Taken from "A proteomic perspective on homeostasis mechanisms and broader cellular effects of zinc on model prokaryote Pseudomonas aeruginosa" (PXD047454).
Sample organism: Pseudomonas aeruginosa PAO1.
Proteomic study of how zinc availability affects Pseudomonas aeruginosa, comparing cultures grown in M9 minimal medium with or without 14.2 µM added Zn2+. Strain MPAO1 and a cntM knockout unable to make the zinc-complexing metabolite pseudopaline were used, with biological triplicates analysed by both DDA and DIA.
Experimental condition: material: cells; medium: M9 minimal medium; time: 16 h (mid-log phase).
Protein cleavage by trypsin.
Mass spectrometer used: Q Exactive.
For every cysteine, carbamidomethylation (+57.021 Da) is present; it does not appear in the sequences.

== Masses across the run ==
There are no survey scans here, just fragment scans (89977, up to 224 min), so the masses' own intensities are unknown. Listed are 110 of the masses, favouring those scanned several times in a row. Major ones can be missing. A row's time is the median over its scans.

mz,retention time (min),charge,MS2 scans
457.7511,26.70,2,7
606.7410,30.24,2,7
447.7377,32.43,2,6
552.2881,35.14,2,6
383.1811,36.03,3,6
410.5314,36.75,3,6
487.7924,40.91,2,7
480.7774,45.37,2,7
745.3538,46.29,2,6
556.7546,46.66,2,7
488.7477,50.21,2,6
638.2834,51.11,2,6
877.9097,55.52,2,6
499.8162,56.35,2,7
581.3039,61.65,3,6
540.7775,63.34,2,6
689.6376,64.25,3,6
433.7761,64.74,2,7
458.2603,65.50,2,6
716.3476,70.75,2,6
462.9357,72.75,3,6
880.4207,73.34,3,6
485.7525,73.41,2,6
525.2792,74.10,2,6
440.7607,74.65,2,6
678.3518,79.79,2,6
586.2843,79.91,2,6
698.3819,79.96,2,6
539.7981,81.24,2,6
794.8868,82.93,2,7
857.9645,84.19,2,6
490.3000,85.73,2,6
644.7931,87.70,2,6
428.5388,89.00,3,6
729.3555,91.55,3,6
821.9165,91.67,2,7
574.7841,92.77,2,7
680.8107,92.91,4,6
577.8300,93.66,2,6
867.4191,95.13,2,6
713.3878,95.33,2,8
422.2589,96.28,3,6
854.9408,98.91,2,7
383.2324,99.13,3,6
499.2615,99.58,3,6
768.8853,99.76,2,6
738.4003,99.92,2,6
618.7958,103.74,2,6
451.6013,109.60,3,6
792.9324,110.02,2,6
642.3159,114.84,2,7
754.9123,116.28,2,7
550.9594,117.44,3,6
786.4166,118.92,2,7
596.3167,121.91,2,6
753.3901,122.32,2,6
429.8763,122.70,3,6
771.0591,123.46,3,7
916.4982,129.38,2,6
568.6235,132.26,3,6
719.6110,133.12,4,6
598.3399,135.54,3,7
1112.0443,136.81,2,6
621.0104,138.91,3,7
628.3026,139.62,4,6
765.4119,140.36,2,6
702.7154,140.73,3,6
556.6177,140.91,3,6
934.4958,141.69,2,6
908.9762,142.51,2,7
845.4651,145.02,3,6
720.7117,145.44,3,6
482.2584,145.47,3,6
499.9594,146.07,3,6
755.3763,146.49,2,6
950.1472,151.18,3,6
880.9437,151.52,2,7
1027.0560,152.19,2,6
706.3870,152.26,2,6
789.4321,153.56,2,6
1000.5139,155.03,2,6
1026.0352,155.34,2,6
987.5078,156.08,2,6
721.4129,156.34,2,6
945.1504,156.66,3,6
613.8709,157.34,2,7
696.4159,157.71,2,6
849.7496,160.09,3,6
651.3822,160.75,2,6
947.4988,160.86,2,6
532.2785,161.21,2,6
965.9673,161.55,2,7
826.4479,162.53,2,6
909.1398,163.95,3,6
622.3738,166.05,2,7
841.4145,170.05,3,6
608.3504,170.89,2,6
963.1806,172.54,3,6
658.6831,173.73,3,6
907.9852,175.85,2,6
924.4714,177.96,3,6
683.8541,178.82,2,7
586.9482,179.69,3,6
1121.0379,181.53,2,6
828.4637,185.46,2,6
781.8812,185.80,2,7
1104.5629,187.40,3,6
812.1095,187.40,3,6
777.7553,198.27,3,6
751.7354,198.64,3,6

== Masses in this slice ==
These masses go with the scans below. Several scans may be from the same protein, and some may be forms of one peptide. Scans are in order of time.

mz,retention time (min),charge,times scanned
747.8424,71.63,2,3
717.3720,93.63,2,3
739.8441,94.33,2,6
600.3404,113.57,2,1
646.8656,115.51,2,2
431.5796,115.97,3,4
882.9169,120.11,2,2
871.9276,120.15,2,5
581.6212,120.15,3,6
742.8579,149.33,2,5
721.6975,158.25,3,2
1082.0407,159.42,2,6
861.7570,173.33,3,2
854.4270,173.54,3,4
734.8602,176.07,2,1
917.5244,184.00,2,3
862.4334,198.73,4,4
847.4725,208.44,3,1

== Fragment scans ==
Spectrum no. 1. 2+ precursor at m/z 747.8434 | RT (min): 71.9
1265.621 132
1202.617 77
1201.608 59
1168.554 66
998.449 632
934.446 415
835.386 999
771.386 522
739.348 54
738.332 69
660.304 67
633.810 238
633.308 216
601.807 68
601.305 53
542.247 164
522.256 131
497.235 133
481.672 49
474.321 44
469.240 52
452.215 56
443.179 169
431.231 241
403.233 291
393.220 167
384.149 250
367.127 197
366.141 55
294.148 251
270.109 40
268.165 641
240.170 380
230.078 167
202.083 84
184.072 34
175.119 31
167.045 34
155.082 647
Proposed peptides:
#1 NDPGIYPSEEVM(ox)K (0.99)
Source protein: Putrescine-binding periplasmic protein SpuD (spuD, Q9I6J1)
Assignments:
1265.621 132 = y11+
1202.617 77 = y11-CH4SO+ isotope
1201.608 59 = y11-CH4SO+
1168.554 66 = y10+
998.449 632 = y8+
934.446 415 = y8-CH4SO+
835.386 999 = y7+
771.386 522 = y7-CH4SO+
739.348 54 = b7-H2O+
738.332 69 = y6+
660.304 67 = b6+
633.810 238 = y11++ isotope
633.308 216 = y11++
601.807 68 = y11-CH4SO++ isotope
601.305 53 = y11-CH4SO++
542.247 164 = int. PSEEV
522.256 131 = y4+
497.235 133 = b5+
481.672 49 = n/a
474.321 44 = n/a
469.240 52 = a5+
452.215 56 = n/a
443.179 169 = int. PSEE
431.231 241 = int. PGIY
403.233 291 = n/a
393.220 167 = y3+
384.149 250 = b4+
367.127 197 = b4-NH3+
366.141 55 = b4-H2O+
294.148 251 = y2+
270.109 40 = int. DPG
268.165 641 = int. PGI
240.170 380 = n/a
230.078 167 = b2+
202.083 84 = a2+
184.072 34 = n/a
175.119 31 = n/a
167.045 34 = n/a
155.082 647 = int. PG

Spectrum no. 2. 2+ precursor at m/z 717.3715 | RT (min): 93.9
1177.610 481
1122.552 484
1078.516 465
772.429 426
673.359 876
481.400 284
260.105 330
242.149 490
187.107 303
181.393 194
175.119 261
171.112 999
Proposed peptides:
#1 VAAASDFVAEQAVR (0.90)
Source protein: Bifunctional glutamine synthetase adenylyltransferase/adenylyl-removing enzyme (glnE, Q9HUF4)
Assignments:
1177.610 481 = n/a
1122.552 484 = n/a
1078.516 465 = n/a
772.429 426 = y7+
673.359 876 = y6+
481.400 284 = n/a
260.105 330 = n/a
242.149 490 = b3+
187.107 303 = n/a
181.393 194 = n/a
175.119 261 = y1+
171.112 999 = b2+

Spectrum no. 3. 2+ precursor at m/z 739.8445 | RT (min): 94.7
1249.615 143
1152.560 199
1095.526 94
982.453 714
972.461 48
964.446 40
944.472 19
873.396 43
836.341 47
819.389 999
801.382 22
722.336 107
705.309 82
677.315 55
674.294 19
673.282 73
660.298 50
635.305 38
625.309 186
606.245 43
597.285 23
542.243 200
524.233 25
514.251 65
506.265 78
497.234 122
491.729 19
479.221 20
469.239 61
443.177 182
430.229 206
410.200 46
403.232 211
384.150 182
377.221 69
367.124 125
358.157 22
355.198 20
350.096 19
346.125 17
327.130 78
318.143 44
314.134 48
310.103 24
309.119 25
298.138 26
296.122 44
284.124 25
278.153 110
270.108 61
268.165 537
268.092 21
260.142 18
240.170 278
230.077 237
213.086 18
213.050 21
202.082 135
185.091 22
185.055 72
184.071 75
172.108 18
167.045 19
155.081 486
Relative to scan 1, the neutral mass is about 16.00 Da lighter. Recurring here: that scan's b2+, b4+, b5+ and b6+. Moved by the same mass: that scan's y2+ to 278.153, y3+ to 377.221, y4+ to 506.265, y6+ to 722.336, y7+ to 819.389.
Proposed peptides:
#1 NDPGIYPSEEVMK (0.99)
Source protein: Putrescine-binding periplasmic protein SpuD (spuD, Q9I6J1)
Assignments:
1249.615 143 = y11+
1152.560 199 = y10+
1095.526 94 = n/a
982.453 714 = y8+
972.461 48 = n/a
964.446 40 = y8-H2O+
944.472 19 = n/a
873.396 43 = n/a
836.341 47 = n/a
819.389 999 = y7+
801.382 22 = y7-H2O+
722.336 107 = y6+
705.309 82 = y6-NH3+
677.315 55 = n/a
674.294 19 = n/a
673.282 73 = int. PSEEVM
660.298 50 = b6+
635.305 38 = y5+
625.309 186 = y11++
606.245 43 = n/a
597.285 23 = n/a
542.243 200 = int. PSEEV
524.233 25 = n/a
514.251 65 = n/a
506.265 78 = y4+
497.234 122 = b5+
491.729 19 = y8++
479.221 20 = b5-H2O+
469.239 61 = a5+
443.177 182 = int. PSEE
430.229 206 = n/a
410.200 46 = y7++
403.232 211 = n/a
384.150 182 = b4+
377.221 69 = y3+
367.124 125 = b4-NH3+
358.157 22 = int. EEV
355.198 20 = n/a
350.096 19 = n/a
346.125 17 = int. SEE
327.130 78 = b3+
318.143 44 = n/a
314.134 48 = int. PSE
310.103 24 = b3-NH3+
309.119 25 = b3-H2O+
298.138 26 = n/a
296.122 44 = int. PSE-H2O
284.124 25 = n/a
278.153 110 = y2+
270.108 61 = int. DPG
268.165 537 = int. PGI
268.092 21 = n/a
260.142 18 = y2-H2O+
240.170 278 = n/a
230.077 237 = b2+
213.086 18 = int. DP
213.050 21 = b2-NH3+
202.082 135 = a2+
185.091 22 = int. PS
185.055 72 = n/a
184.071 75 = n/a
172.108 18 = n/a
167.045 19 = n/a
155.081 486 = int. PG

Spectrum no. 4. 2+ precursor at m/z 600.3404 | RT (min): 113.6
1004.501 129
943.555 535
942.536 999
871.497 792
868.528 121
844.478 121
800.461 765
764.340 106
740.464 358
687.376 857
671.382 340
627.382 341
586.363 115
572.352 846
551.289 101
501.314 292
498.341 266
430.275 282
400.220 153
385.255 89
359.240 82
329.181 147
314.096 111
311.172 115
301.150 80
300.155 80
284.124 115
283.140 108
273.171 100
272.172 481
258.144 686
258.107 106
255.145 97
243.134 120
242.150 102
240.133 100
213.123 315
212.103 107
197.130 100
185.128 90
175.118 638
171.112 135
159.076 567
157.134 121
Proposed peptides:
#1 SAVAALDAAALAR (0.99)
Source protein: Bifunctional glutamine synthetase adenylyltransferase/adenylyl-removing enzyme (glnE, Q9HUF4)
Assignments:
1004.501 129 = n/a
943.555 535 = n/a
942.536 999 = y10+
871.497 792 = y9+
868.528 121 = n/a
844.478 121 = n/a
800.461 765 = y8+
764.340 106 = n/a
740.464 358 = n/a
687.376 857 = y7+
671.382 340 = n/a
627.382 341 = n/a
586.363 115 = n/a
572.352 846 = y6+
551.289 101 = n/a
501.314 292 = y5+
498.341 266 = n/a
430.275 282 = y4+
400.220 153 = b5+
385.255 89 = n/a
359.240 82 = y3+
329.181 147 = b4+
314.096 111 = n/a
311.172 115 = b4-H2O+
301.150 80 = n/a
300.155 80 = int. ALD
284.124 115 = n/a
283.140 108 = n/a
273.171 100 = n/a
272.172 481 = n/a
258.144 686 = b3+
258.107 106 = int. DAA
255.145 97 = n/a
243.134 120 = n/a
242.150 102 = int. AVA
240.133 100 = b3-H2O+
213.123 315 = n/a
212.103 107 = n/a
197.130 100 = n/a
185.128 90 = int. AL
175.118 638 = y1+
171.112 135 = int. AV
159.076 567 = b2+
157.134 121 = int. AL-CO

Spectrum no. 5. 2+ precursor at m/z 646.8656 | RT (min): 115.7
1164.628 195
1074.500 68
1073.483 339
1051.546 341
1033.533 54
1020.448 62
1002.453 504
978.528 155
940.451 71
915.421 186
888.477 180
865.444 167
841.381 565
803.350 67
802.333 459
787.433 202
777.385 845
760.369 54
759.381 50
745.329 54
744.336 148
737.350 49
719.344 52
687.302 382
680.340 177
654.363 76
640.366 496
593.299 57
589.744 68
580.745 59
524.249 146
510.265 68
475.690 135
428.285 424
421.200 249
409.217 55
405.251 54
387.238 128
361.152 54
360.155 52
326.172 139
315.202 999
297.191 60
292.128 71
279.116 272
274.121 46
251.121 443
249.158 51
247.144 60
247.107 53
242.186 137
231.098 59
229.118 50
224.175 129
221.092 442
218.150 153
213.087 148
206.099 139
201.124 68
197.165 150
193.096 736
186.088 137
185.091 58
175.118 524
Proposed peptides:
#1 KLYTFPDLPAK (0.99)
Source protein: Putrescine-binding periplasmic protein SpuD (spuD, Q9I6J1)
Assignments:
1164.628 195 = y10+
1074.500 68 = n/a
1073.483 339 = n/a
1051.546 341 = y9+
1033.533 54 = y9-H2O+
1020.448 62 = n/a
1002.453 504 = n/a
978.528 155 = b8+
940.451 71 = n/a
915.421 186 = n/a
888.477 180 = y8+
865.444 167 = b7+
841.381 565 = n/a
803.350 67 = n/a
802.333 459 = n/a
787.433 202 = y7+
777.385 845 = n/a
760.369 54 = n/a
759.381 50 = n/a
745.329 54 = n/a
744.336 148 = n/a
737.350 49 = n/a
719.344 52 = n/a
687.302 382 = n/a
680.340 177 = n/a
654.363 76 = n/a
640.366 496 = y6+
593.299 57 = n/a
589.744 68 = n/a
580.745 59 = n/a
524.249 146 = n/a
510.265 68 = n/a
475.690 135 = n/a
428.285 424 = y4+
421.200 249 = n/a
409.217 55 = n/a
405.251 54 = b3+
387.238 128 = b3-H2O+
361.152 54 = n/a
360.155 52 = int. FPD
326.172 139 = int. PDL
315.202 999 = y3+
297.191 60 = y3-H2O+
292.128 71 = n/a
279.116 272 = n/a
274.121 46 = n/a
251.121 443 = n/a
249.158 51 = n/a
247.144 60 = n/a
247.107 53 = n/a
242.186 137 = b2+
231.098 59 = n/a
229.118 50 = n/a
224.175 129 = b2-H2O+
221.092 442 = n/a
218.150 153 = y2+
213.087 148 = n/a
206.099 139 = n/a
201.124 68 = y2-NH3+
197.165 150 = n/a
193.096 736 = n/a
186.088 137 = n/a
185.091 58 = n/a
175.118 524 = n/a
Likely co-fragmented peptide: MFITEGAANYPSM(ox)TAYR, charge 3, m/z 646.96; its peaks: y1+ 175.118, b2+ 279.116, y3+ 409.217, y4+ 510.265, y6+ 744.336, y7+ 841.381

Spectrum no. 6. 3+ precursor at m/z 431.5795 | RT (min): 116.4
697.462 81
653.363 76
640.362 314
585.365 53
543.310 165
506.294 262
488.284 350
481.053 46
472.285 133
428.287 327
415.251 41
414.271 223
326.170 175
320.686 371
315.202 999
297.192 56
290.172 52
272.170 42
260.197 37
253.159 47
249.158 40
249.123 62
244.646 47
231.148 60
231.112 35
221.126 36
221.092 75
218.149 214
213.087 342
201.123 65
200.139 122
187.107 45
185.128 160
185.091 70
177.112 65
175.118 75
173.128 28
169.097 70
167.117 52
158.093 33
Same neutral mass as scan 5, at another charge. Shared peaks include scan 5's y2+, y3+, y4+ and y6+.
Proposed peptides:
#1 KLYTFPDLPAK (0.99)
Source protein: Putrescine-binding periplasmic protein SpuD (spuD, Q9I6J1)
Assignments:
697.462 81 = n/a
653.363 76 = b5+
640.362 314 = y6+
585.365 53 = n/a
543.310 165 = y5+
506.294 262 = b4+
488.284 350 = b4-H2O+
481.053 46 = n/a
472.285 133 = n/a
428.287 327 = y4+
415.251 41 = n/a
414.271 223 = n/a
326.170 175 = int. PDL
320.686 371 = y6++
315.202 999 = y3+
297.192 56 = y3-H2O+
290.172 52 = n/a
272.170 42 = n/a
260.197 37 = n/a
253.159 47 = n/a
249.158 40 = n/a
249.123 62 = int. TF
244.646 47 = b4-H2O++
231.148 60 = n/a
231.112 35 = int. TF-H2O
221.126 36 = int. TF-CO
221.092 75 = n/a
218.149 214 = y2+
213.087 342 = int. PD
201.123 65 = y2-NH3+
200.139 122 = y2-H2O+
187.107 45 = n/a
185.128 160 = n/a
185.091 70 = int. PD-CO
177.112 65 = n/a
175.118 75 = n/a
173.128 28 = n/a
169.097 70 = int. PA
167.117 52 = n/a
158.093 33 = n/a

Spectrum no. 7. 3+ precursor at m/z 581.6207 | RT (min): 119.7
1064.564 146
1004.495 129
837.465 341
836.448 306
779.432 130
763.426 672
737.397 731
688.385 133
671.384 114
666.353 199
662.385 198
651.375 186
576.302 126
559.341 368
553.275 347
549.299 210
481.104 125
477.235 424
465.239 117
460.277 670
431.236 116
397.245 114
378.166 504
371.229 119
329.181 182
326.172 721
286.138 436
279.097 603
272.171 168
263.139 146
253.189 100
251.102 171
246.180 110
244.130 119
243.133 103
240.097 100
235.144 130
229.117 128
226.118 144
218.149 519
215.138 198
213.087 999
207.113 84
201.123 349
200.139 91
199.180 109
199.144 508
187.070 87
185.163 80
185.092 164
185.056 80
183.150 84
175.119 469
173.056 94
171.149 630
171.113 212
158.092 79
Proposed peptides:
#1 VVYDVYDSNEVLEAK (0.99)
Source protein: Putrescine-binding periplasmic protein SpuD (spuD, Q9I6J1)
Assignments:
1064.564 146 = n/a
1004.495 129 = y9+
837.465 341 = n/a
836.448 306 = n/a
779.432 130 = n/a
763.426 672 = n/a
737.397 731 = n/a
688.385 133 = y6+
671.384 114 = n/a
666.353 199 = n/a
662.385 198 = n/a
651.375 186 = n/a
576.302 126 = b5+
559.341 368 = y5+
553.275 347 = n/a
549.299 210 = n/a
481.104 125 = n/a
477.235 424 = b4+
465.239 117 = n/a
460.277 670 = y4+
431.236 116 = n/a
397.245 114 = n/a
378.166 504 = int. VYD
371.229 119 = n/a
329.181 182 = y3-H2O+
326.172 721 = n/a
286.138 436 = n/a
279.097 603 = n/a
272.171 168 = n/a
263.139 146 = n/a
253.189 100 = n/a
251.102 171 = n/a
246.180 110 = n/a
244.130 119 = n/a
243.133 103 = n/a
240.097 100 = n/a
235.144 130 = n/a
229.117 128 = n/a
226.118 144 = n/a
218.149 519 = y2+
215.138 198 = n/a
213.087 999 = n/a
207.113 84 = n/a
201.123 349 = y2-NH3+
200.139 91 = y2-H2O+
199.180 109 = n/a
199.144 508 = b2+
187.070 87 = n/a
185.163 80 = n/a
185.092 164 = n/a
185.056 80 = n/a
183.150 84 = n/a
175.119 469 = n/a
173.056 94 = n/a
171.149 630 = a2+
171.113 212 = n/a
158.092 79 = n/a

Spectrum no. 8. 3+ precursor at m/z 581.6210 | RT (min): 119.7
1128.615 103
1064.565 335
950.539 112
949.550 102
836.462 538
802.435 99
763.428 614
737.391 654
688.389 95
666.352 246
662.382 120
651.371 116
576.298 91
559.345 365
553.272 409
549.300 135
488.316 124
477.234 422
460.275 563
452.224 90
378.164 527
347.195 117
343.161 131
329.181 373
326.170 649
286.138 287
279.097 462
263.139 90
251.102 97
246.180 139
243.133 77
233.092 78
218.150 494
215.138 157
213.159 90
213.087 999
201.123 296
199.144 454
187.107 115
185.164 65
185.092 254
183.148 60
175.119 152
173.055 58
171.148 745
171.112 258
Same precursor as scan 7 and at about the same time. Recurring here: that scan's b2+, b4+, b5+, y2+, y4+, y5+ and y6+.
Proposed peptides:
#1 VVYDVYDSNEVLEAK (0.99)
Source protein: Putrescine-binding periplasmic protein SpuD (spuD, Q9I6J1)
Assignments:
1128.615 103 = n/a
1064.565 335 = n/a
950.539 112 = n/a
949.550 102 = n/a
836.462 538 = n/a
802.435 99 = y7+
763.428 614 = n/a
737.391 654 = n/a
688.389 95 = y6+
666.352 246 = n/a
662.382 120 = n/a
651.371 116 = n/a
576.298 91 = b5+
559.345 365 = y5+
553.272 409 = n/a
549.300 135 = n/a
488.316 124 = n/a
477.234 422 = b4+
460.275 563 = y4+
452.224 90 = n/a
378.164 527 = int. VYD
347.195 117 = y3+
343.161 131 = int. NEV
329.181 373 = y3-H2O+
326.170 649 = n/a
286.138 287 = n/a
279.097 462 = n/a
263.139 90 = n/a
251.102 97 = n/a
246.180 139 = n/a
243.133 77 = n/a
233.092 78 = n/a
218.150 494 = y2+
215.138 157 = n/a
213.159 90 = n/a
213.087 999 = n/a
201.123 296 = y2-NH3+
199.144 454 = b2+
187.107 115 = n/a
185.164 65 = n/a
185.092 254 = n/a
183.148 60 = n/a
175.119 152 = n/a
173.055 58 = n/a
171.148 745 = a2+
171.112 258 = n/a

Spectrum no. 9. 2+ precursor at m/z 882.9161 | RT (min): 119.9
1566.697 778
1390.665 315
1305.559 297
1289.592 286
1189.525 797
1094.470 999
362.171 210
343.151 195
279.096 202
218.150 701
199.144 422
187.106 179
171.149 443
Proposed peptides:
#1 VVYDVYDSNEVLEAK plus a sodium ion in place of a proton (+21.982 Da), site not determined (0.40)
#2 something else (0.60)
Source protein: Putrescine-binding periplasmic protein SpuD (spuD, Q9I6J1), if the peptide is right
Assignments:
1566.697 778 = y13+
1390.665 315 = n/a
1305.559 297 = b11+
1289.592 286 = n/a
1189.525 797 = y10+
1094.470 999 = n/a
362.171 210 = n/a
343.151 195 = n/a
279.096 202 = int. YD
218.150 701 = y2+
199.144 422 = b2+
187.106 179 = n/a
171.149 443 = a2+

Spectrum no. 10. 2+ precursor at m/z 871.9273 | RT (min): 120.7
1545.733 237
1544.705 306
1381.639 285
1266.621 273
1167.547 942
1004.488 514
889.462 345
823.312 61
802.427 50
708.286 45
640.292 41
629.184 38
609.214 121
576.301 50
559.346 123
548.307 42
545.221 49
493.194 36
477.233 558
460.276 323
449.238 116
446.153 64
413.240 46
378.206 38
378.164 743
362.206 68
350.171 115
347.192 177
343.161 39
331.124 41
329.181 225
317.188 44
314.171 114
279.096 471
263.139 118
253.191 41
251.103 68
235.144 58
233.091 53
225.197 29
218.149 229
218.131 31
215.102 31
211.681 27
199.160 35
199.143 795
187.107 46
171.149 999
Same neutral mass as scan 7, in a different charge state. Shared peaks include scan 7's b2+, b4+, b5+, y2+, y4+, y5+ and y9+.
Proposed peptides:
#1 VVYDVYDSNEVLEAK (0.99)
Source protein: Putrescine-binding periplasmic protein SpuD (spuD, Q9I6J1)
Assignments:
1545.733 237 = n/a
1544.705 306 = y13+
1381.639 285 = y12+
1266.621 273 = y11+
1167.547 942 = y10+
1004.488 514 = y9+
889.462 345 = y8+
823.312 61 = n/a
802.427 50 = y7+
708.286 45 = n/a
640.292 41 = n/a
629.184 38 = n/a
609.214 121 = n/a
576.301 50 = b5+
559.346 123 = y5+
548.307 42 = a5+
545.221 49 = n/a
493.194 36 = int. DVYD
477.233 558 = b4+
460.276 323 = y4+
449.238 116 = a4+
446.153 64 = int. DSNE
413.240 46 = int. VLEA
378.206 38 = n/a
378.164 743 = int. VYD
362.206 68 = b3+
350.171 115 = n/a
347.192 177 = y3+
343.161 39 = int. NEV
331.124 41 = int. SNE
329.181 225 = y3-H2O+
317.188 44 = n/a
314.171 114 = int. LEA
279.096 471 = int. YD
263.139 118 = int. VY
253.191 41 = n/a
251.103 68 = int. YD-CO
235.144 58 = int. VY-CO
233.091 53 = n/a
225.197 29 = n/a
218.149 229 = y2+
218.131 31 = n/a
215.102 31 = int. DV
211.681 27 = n/a
199.160 35 = n/a
199.143 795 = b2+
187.107 46 = int. DV-CO
171.149 999 = a2+

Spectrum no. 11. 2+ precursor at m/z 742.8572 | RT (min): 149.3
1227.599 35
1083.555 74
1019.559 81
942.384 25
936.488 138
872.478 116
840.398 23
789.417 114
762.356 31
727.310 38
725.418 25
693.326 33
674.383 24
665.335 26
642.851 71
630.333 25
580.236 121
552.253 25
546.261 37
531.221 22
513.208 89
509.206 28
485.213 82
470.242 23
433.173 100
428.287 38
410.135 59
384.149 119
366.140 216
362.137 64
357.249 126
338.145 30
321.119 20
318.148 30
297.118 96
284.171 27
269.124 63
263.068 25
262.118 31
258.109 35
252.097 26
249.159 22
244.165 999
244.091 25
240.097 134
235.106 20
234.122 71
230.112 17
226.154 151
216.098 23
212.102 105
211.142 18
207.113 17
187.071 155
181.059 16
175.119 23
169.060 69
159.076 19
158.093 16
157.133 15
Proposed peptides:
#1 EGAGSFFDM(ox)VAIPK (0.99)
Source protein: Putrescine-binding periplasmic protein SpuD (spuD, Q9I6J1)
Assignments:
1227.599 35 = y11+
1083.555 74 = y9+
1019.559 81 = y9-CH4SO+
942.384 25 = n/a
936.488 138 = y8+
872.478 116 = n/a
840.398 23 = n/a
789.417 114 = y7+
762.356 31 = n/a
727.310 38 = n/a
725.418 25 = y7-CH4SO+
693.326 33 = n/a
674.383 24 = y6+
665.335 26 = n/a
642.851 71 = n/a
630.333 25 = n/a
580.236 121 = n/a
552.253 25 = n/a
546.261 37 = n/a
531.221 22 = b6-H2O+
513.208 89 = n/a
509.206 28 = int. FDM(ox)V
485.213 82 = n/a
470.242 23 = n/a
433.173 100 = int. DM(ox)VA
428.287 38 = y4+
410.135 59 = int. FDM(ox)
384.149 119 = b5-H2O+
366.140 216 = n/a
362.137 64 = int. DM(ox)V
357.249 126 = y3+
338.145 30 = n/a
321.119 20 = n/a
318.148 30 = int. M(ox)VA
297.118 96 = b4-H2O+
284.171 27 = n/a
269.124 63 = n/a
263.068 25 = int. DM(ox)
262.118 31 = n/a
258.109 35 = b3+
252.097 26 = n/a
249.159 22 = n/a
244.165 999 = y2+
244.091 25 = n/a
240.097 134 = b3-H2O+
235.106 20 = int. SF
234.122 71 = n/a
230.112 17 = a3+
226.154 151 = y2-H2O+
216.098 23 = int. AGS
212.102 105 = n/a
211.142 18 = int. IP
207.113 17 = int. SF-CO
187.071 155 = b2+
181.059 16 = n/a
175.119 23 = n/a
169.060 69 = b2-H2O+
159.076 19 = a2+
158.093 16 = n/a
157.133 15 = n/a

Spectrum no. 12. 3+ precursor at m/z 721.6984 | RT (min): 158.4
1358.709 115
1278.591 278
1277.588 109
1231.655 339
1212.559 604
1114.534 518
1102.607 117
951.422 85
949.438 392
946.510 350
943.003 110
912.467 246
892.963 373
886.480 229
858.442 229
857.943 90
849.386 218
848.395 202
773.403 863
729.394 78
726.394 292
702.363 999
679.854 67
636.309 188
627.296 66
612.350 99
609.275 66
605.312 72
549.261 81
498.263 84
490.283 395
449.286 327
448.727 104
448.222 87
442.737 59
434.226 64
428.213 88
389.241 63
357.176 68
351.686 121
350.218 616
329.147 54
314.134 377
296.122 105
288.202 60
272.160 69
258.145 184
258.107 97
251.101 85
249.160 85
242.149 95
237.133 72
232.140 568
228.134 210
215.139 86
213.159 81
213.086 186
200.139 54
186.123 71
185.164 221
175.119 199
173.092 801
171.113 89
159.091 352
Proposed peptides:
#1 VLHVYNWSDYIAPDTLEK (0.99)
Source protein: Putrescine-binding periplasmic protein SpuD (spuD, Q9I6J1)
Assignments:
1358.709 115 = n/a
1278.591 278 = n/a
1277.588 109 = b10+
1231.655 339 = n/a
1212.559 604 = n/a
1114.534 518 = b9+
1102.607 117 = n/a
951.422 85 = n/a
949.438 392 = n/a
946.510 350 = n/a
943.003 110 = n/a
912.467 246 = b7+
892.963 373 = n/a
886.480 229 = y8+
858.442 229 = n/a
857.943 90 = n/a
849.386 218 = y14-NH3++
848.395 202 = n/a
773.403 863 = y7+
729.394 78 = n/a
726.394 292 = b6+
702.363 999 = y6+
679.854 67 = n/a
636.309 188 = n/a
627.296 66 = n/a
612.350 99 = b5+
609.275 66 = n/a
605.312 72 = y5+
549.261 81 = b9-NH3++
498.263 84 = n/a
490.283 395 = y4+
449.286 327 = b4+
448.727 104 = n/a
448.222 87 = b7-NH3++
442.737 59 = n/a
434.226 64 = n/a
428.213 88 = n/a
389.241 63 = y3+
357.176 68 = n/a
351.686 121 = y6++
350.218 616 = b3+
329.147 54 = n/a
314.134 377 = int. PDT
296.122 105 = int. PDT-H2O
288.202 60 = n/a
272.160 69 = n/a
258.145 184 = y2-H2O+
258.107 97 = n/a
251.101 85 = n/a
249.160 85 = n/a
242.149 95 = n/a
237.133 72 = y4-NH3++
232.140 568 = n/a
228.134 210 = n/a
215.139 86 = int. TL
213.159 81 = b2+
213.086 186 = int. PD
200.139 54 = n/a
186.123 71 = n/a
185.164 221 = a2+
175.119 199 = n/a
173.092 801 = n/a
171.113 89 = n/a
159.091 352 = imm W

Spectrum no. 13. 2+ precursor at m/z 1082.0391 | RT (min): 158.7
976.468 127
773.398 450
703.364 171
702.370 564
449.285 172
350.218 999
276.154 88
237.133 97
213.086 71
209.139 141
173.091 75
The same neutral mass as scan 12, in a different charge state and at about the same time. Recurring here: that scan's b3+, b4+, y6+ and y7+.
Proposed peptides:
#1 VLHVYNWSDYIAPDTLEK (0.90)
Source protein: Putrescine-binding periplasmic protein SpuD (spuD, Q9I6J1)
Assignments:
976.468 127 = n/a
773.398 450 = y7+
703.364 171 = n/a
702.370 564 = y6+
449.285 172 = b4+
350.218 999 = b3+
276.154 88 = y2+
237.133 97 = int. HV
213.086 71 = int. PD
209.139 141 = int. HV-CO
173.091 75 = n/a

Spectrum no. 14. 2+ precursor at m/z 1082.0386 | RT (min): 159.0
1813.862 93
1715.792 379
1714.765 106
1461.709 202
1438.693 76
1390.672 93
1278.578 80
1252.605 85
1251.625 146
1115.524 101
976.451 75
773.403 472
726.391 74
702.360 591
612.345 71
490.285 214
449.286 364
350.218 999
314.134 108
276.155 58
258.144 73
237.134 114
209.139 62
The same precursor as scan 13 and at about the same time. Recurring here: scan 13's b3+, b4+, y2+, y6+ and y7+.
Proposed peptides:
#1 VLHVYNWSDYIAPDTLEK (0.99)
Source protein: Putrescine-binding periplasmic protein SpuD (spuD, Q9I6J1)
Assignments:
1813.862 93 = y15+
1715.792 379 = n/a
1714.765 106 = n/a
1461.709 202 = b12+
1438.693 76 = n/a
1390.672 93 = b11+
1278.578 80 = n/a
1252.605 85 = n/a
1251.625 146 = n/a
1115.524 101 = n/a
976.451 75 = n/a
773.403 472 = y7+
726.391 74 = b6+
702.360 591 = y6+
612.345 71 = b5+
490.285 214 = y4+
449.286 364 = b4+
350.218 999 = b3+
314.134 108 = int. PDT
276.155 58 = y2+
258.144 73 = y2-H2O+
237.134 114 = int. HV
209.139 62 = int. HV-CO

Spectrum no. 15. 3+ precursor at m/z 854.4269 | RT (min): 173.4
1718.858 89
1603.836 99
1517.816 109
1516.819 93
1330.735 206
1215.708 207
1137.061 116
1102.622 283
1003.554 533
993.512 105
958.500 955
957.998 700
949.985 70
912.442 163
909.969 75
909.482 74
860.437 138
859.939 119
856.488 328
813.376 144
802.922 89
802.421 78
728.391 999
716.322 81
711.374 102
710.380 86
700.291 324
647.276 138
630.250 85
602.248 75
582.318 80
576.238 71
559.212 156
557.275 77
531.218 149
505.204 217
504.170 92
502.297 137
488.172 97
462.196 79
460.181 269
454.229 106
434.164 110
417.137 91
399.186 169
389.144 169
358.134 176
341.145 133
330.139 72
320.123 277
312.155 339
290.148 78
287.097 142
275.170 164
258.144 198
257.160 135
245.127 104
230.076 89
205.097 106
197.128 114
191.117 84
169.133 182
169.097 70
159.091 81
Proposed peptides:
#1 AAFGDNAPVDSWDLVFKPENIQK (0.99)
Source protein: Putrescine-binding periplasmic protein SpuD (spuD, Q9I6J1)
Assignments:
1718.858 89 = y14+
1603.836 99 = y13+
1517.816 109 = y12+ isotope
1516.819 93 = y12+
1330.735 206 = y11+
1215.708 207 = y10+
1137.061 116 = n/a
1102.622 283 = y9+
1003.554 533 = y8+
993.512 105 = y17++
958.500 955 = y16++ isotope
957.998 700 = y16++
949.985 70 = n/a
912.442 163 = n/a
909.969 75 = n/a
909.482 74 = y15++
860.437 138 = y14++ isotope
859.939 119 = y14++
856.488 328 = y7+
813.376 144 = n/a
802.922 89 = y13++ isotope
802.421 78 = y13++
728.391 999 = y6+
716.322 81 = n/a
711.374 102 = y6-NH3+
710.380 86 = y6-H2O+
700.291 324 = int. PVDSWD
647.276 138 = b7+
630.250 85 = b7-NH3+
602.248 75 = n/a
582.318 80 = n/a
576.238 71 = b6+
559.212 156 = b6-NH3+
557.275 77 = n/a
531.218 149 = n/a
505.204 217 = n/a
504.170 92 = int. DSWD
502.297 137 = y4+
488.172 97 = n/a
462.196 79 = b5+
460.181 269 = n/a
454.229 106 = int. PENI
434.164 110 = int. FGDN
417.137 91 = n/a
399.186 169 = int. PVDS
389.144 169 = int. DSW
358.134 176 = int. GDNA
341.145 133 = int. PEN
330.139 72 = n/a
320.123 277 = int. FGD
312.155 339 = int. PVD
290.148 78 = b3+
287.097 142 = int. GDN
275.170 164 = y2+
258.144 198 = y2-NH3+
257.160 135 = y2-H2O+
245.127 104 = n/a
230.076 89 = int. DN
205.097 106 = int. FG
197.128 114 = int. PV
191.117 84 = n/a
169.133 182 = int. PV-CO
169.097 70 = int. AP
159.091 81 = imm W

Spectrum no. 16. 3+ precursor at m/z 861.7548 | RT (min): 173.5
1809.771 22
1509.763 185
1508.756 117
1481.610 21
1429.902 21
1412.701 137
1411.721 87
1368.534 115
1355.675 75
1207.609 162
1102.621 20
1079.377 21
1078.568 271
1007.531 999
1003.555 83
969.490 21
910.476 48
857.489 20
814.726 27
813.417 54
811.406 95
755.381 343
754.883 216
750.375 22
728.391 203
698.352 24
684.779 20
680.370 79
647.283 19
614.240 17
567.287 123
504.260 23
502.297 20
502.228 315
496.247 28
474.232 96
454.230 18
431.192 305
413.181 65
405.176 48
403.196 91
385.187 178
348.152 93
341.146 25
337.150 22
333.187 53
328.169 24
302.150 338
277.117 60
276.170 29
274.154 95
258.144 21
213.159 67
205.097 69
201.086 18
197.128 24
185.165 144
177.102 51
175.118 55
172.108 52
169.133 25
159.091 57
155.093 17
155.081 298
Proposed peptides:
#1 AAFGDNAPVDSWDLVFKPENIQK with a sodium ion in place of a proton (+21.982 Da) (unlocalised) (0.40)
#2 something else (0.60)
Source protein: Putrescine-binding periplasmic protein SpuD (spuD, Q9I6J1), if the peptide is right
Assignments:
1809.771 22 = n/a
1509.763 185 = n/a
1508.756 117 = n/a
1481.610 21 = n/a
1429.902 21 = n/a
1412.701 137 = n/a
1411.721 87 = n/a
1368.534 115 = b13+
1355.675 75 = n/a
1207.609 162 = n/a
1102.621 20 = y9+
1079.377 21 = n/a
1078.568 271 = n/a
1007.531 999 = n/a
1003.555 83 = y8+
969.490 21 = n/a
910.476 48 = n/a
857.489 20 = n/a
814.726 27 = n/a
813.417 54 = y13++
811.406 95 = n/a
755.381 343 = n/a
754.883 216 = n/a
750.375 22 = n/a
728.391 203 = y6+
698.352 24 = n/a
684.779 20 = n/a
680.370 79 = n/a
647.283 19 = b7+
614.240 17 = n/a
567.287 123 = n/a
504.260 23 = n/a
502.297 20 = y4+
502.228 315 = n/a
496.247 28 = n/a
474.232 96 = n/a
454.230 18 = n/a
431.192 305 = n/a
413.181 65 = n/a
405.176 48 = n/a
403.196 91 = n/a
385.187 178 = n/a
348.152 93 = n/a
341.146 25 = n/a
337.150 22 = n/a
333.187 53 = n/a
328.169 24 = n/a
302.150 338 = n/a
277.117 60 = n/a
276.170 29 = n/a
274.154 95 = n/a
258.144 21 = y2-NH3+
213.159 67 = n/a
205.097 69 = n/a
201.086 18 = n/a
197.128 24 = n/a
185.165 144 = n/a
177.102 51 = n/a
175.118 55 = n/a
172.108 52 = n/a
169.133 25 = n/a
159.091 57 = imm W
155.093 17 = n/a
155.081 298 = n/a

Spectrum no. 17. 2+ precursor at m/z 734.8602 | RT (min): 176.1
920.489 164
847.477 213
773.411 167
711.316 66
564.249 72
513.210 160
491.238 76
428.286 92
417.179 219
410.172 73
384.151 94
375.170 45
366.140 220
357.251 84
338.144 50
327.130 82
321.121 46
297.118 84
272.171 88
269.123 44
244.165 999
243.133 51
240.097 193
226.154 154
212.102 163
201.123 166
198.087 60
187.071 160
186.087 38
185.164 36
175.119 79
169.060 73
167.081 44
Compared with scan 11, this peptide measures about 15.99 Da lighter. Shared peaks include that scan's b2+, y2+, y3+ and y4+. Shifted by that mass: scan 11's y8+ to 920.489.
Proposed peptides:
#1 EGAGSFFDMVAIPK (0.90)
Source protein: Putrescine-binding periplasmic protein SpuD (spuD, Q9I6J1)
Assignments:
920.489 164 = y8+
847.477 213 = n/a
773.411 167 = n/a
711.316 66 = n/a
564.249 72 = n/a
513.210 160 = n/a
491.238 76 = n/a
428.286 92 = y4+
417.179 219 = int. DMVA
410.172 73 = int. FFD
384.151 94 = b5-H2O+
375.170 45 = n/a
366.140 220 = n/a
357.251 84 = y3+
338.144 50 = n/a
327.130 82 = n/a
321.121 46 = n/a
297.118 84 = b4-H2O+
272.171 88 = n/a
269.123 44 = n/a
244.165 999 = y2+
243.133 51 = n/a
240.097 193 = b3-H2O+
226.154 154 = y2-H2O+
212.102 163 = n/a
201.123 166 = n/a
198.087 60 = n/a
187.071 160 = b2+
186.087 38 = int. GAG
185.164 36 = n/a
175.119 79 = n/a
169.060 73 = b2-H2O+
167.081 44 = n/a

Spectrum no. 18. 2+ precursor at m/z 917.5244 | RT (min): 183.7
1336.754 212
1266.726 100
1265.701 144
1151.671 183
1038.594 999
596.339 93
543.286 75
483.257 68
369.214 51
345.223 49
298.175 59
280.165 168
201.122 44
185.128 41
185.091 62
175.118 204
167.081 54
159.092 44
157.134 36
Proposed peptides:
#1 SLPSLANLPATLLPAAER (0.90)
Source protein: Bifunctional glutamine synthetase adenylyltransferase/adenylyl-removing enzyme (glnE, Q9HUF4)
Assignments:
1336.754 212 = y13+
1266.726 100 = n/a
1265.701 144 = n/a
1151.671 183 = y11+
1038.594 999 = y10+
596.339 93 = int. PSLANL
543.286 75 = y5+
483.257 68 = int. PSLAN
369.214 51 = int. PSLA
345.223 49 = n/a
298.175 59 = b3+
280.165 168 = b3-H2O+
201.122 44 = b2+
185.128 41 = int. LA
185.091 62 = int. PS
175.118 204 = y1+
167.081 54 = int. PS-H2O
159.092 44 = n/a
157.134 36 = int. LA-CO

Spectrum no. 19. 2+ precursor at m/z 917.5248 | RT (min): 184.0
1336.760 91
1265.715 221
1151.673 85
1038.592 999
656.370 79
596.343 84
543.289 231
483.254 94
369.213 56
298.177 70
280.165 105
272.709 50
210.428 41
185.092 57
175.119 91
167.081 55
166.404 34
The same precursor as scan 18 and at about the same time. Shared peaks include that scan's b3+, y1+, y5+, y10+, y11+ and y13+.
Proposed peptides:
#1 SLPSLANLPATLLPAAER (0.90)
Source protein: Bifunctional glutamine synthetase adenylyltransferase/adenylyl-removing enzyme (glnE, Q9HUF4)
Assignments:
1336.760 91 = y13+
1265.715 221 = y12+
1151.673 85 = y11+
1038.592 999 = y10+
656.370 79 = y6+
596.343 84 = int. PSLANL
543.289 231 = y5+
483.254 94 = int. PSLAN
369.213 56 = int. PSLA
298.177 70 = b3+
280.165 105 = b3-H2O+
272.709 50 = n/a
210.428 41 = n/a
185.092 57 = int. PS
175.119 91 = y1+
167.081 55 = int. PS-H2O
166.404 34 = n/a

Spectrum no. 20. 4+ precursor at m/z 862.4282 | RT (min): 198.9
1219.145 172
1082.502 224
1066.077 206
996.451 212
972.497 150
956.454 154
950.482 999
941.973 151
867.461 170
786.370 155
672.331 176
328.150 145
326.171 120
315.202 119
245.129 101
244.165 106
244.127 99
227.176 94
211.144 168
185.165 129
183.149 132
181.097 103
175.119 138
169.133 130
Proposed peptides:
#1 QCGVSFLDSPTEILPAALHYLGYKPDTDNPK (0.60)
#2 something else (0.40)
Source protein: Putrescine-binding periplasmic protein SpuD (spuD, Q9I6J1), if the peptide is right
Assignments:
1219.145 172 = n/a
1082.502 224 = n/a
1066.077 206 = n/a
996.451 212 = n/a
972.497 150 = y26+++
956.454 154 = n/a
950.482 999 = y17++
941.973 151 = y17-NH3++
867.461 170 = n/a
786.370 155 = y7+
672.331 176 = n/a
328.150 145 = int. PTE
326.171 120 = n/a
315.202 119 = n/a
245.129 101 = n/a
244.165 106 = y2+
244.127 99 = int. GVS
227.176 94 = n/a
211.144 168 = n/a
185.165 129 = n/a
183.149 132 = n/a
181.097 103 = n/a
175.119 138 = n/a
169.133 130 = n/a

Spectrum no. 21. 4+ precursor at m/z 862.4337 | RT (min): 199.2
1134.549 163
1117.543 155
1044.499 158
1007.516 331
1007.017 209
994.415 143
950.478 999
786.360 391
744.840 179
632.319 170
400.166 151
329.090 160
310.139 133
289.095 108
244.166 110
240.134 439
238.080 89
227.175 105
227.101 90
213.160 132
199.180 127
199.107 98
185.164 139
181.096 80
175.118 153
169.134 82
Proposed peptides:
#1 QCGVSFLDSPTEILPAALHYLGYKPDTDNPK (0.60)
#2 something else (0.40)
Source protein: Putrescine-binding periplasmic protein SpuD (spuD, Q9I6J1), if the peptide is right
Assignments:
1134.549 163 = y10+
1117.543 155 = n/a
1044.499 158 = n/a
1007.516 331 = y18++ isotope
1007.017 209 = y18++
994.415 143 = b9+
950.478 999 = y17++
786.360 391 = y7+
744.840 179 = n/a
632.319 170 = n/a
400.166 151 = n/a
329.090 160 = b3-NH3+
310.139 133 = n/a
289.095 108 = b2+
244.166 110 = y2+
240.134 439 = int. PAA
238.080 89 = n/a
227.175 105 = int. IL
227.101 90 = n/a
213.160 132 = n/a
199.180 127 = int. IL-CO
199.107 98 = int. PT
185.164 139 = n/a
181.096 80 = int. PT-H2O
175.118 153 = n/a
169.134 82 = n/a

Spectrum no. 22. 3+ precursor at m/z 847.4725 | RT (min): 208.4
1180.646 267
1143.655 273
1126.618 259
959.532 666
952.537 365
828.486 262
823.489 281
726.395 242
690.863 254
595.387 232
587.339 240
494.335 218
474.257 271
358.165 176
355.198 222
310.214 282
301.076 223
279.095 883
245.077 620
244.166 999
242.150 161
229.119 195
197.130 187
Proposed peptides: unassigned

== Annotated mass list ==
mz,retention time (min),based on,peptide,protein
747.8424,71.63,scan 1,NDPGIYPSEEVM(ox)K,spuD
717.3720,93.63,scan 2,VAAASDFVAEQAVR,glnE
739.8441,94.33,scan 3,NDPGIYPSEEVMK,spuD
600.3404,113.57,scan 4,SAVAALDAAALAR,glnE
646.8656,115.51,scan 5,KLYTFPDLPAK,spuD
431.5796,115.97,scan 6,KLYTFPDLPAK,spuD
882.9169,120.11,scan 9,"VVYDVYDSNEVLEAK, carrying a sodium ion in place of a proton (+21.982 Da) at an undetermined site (only a guess)","spuD, if the peptide is right"
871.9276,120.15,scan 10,VVYDVYDSNEVLEAK,spuD
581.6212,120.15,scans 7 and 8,VVYDVYDSNEVLEAK,spuD
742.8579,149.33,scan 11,EGAGSFFDM(ox)VAIPK,spuD
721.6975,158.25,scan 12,VLHVYNWSDYIAPDTLEK,spuD
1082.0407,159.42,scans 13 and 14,VLHVYNWSDYIAPDTLEK,spuD
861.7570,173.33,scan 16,AAFGDNAPVDSWDLVFKPENIQK + a sodium ion in place of a proton (+21.982 Da) (site open) (only a guess),"spuD, if the peptide is right"
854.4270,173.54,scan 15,AAFGDNAPVDSWDLVFKPENIQK,spuD
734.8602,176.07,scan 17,EGAGSFFDMVAIPK,spuD
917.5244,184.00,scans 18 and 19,SLPSLANLPATLLPAAER,glnE
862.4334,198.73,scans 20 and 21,QCGVSFLDSPTEILPAALHYLGYKPDTDNPK (uncertain),"spuD, if the peptide is right"
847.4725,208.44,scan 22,unlabelled,-

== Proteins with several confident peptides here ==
- Scans 1, 3, 5, 6, 7, 8, 10, 11, 12, 13, 14, 15 and 17: 6 peptides of Putrescine-binding periplasmic protein SpuD (spuD, Q9I6J1). These scans cover residues 29-46, 55-69, 147-169, 268-281 and 328-351 of its 367 residues. Scans 9, 16, 20 and 21 may belong here too.
- Scans 2, 4, 18 and 19: 3 peptides of Bifunctional glutamine synthetase adenylyltransferase/adenylyl-removing enzyme (glnE, Q9HUF4). These scans cover residues 2-19, 26-38 and 53-66 of its 982 residues.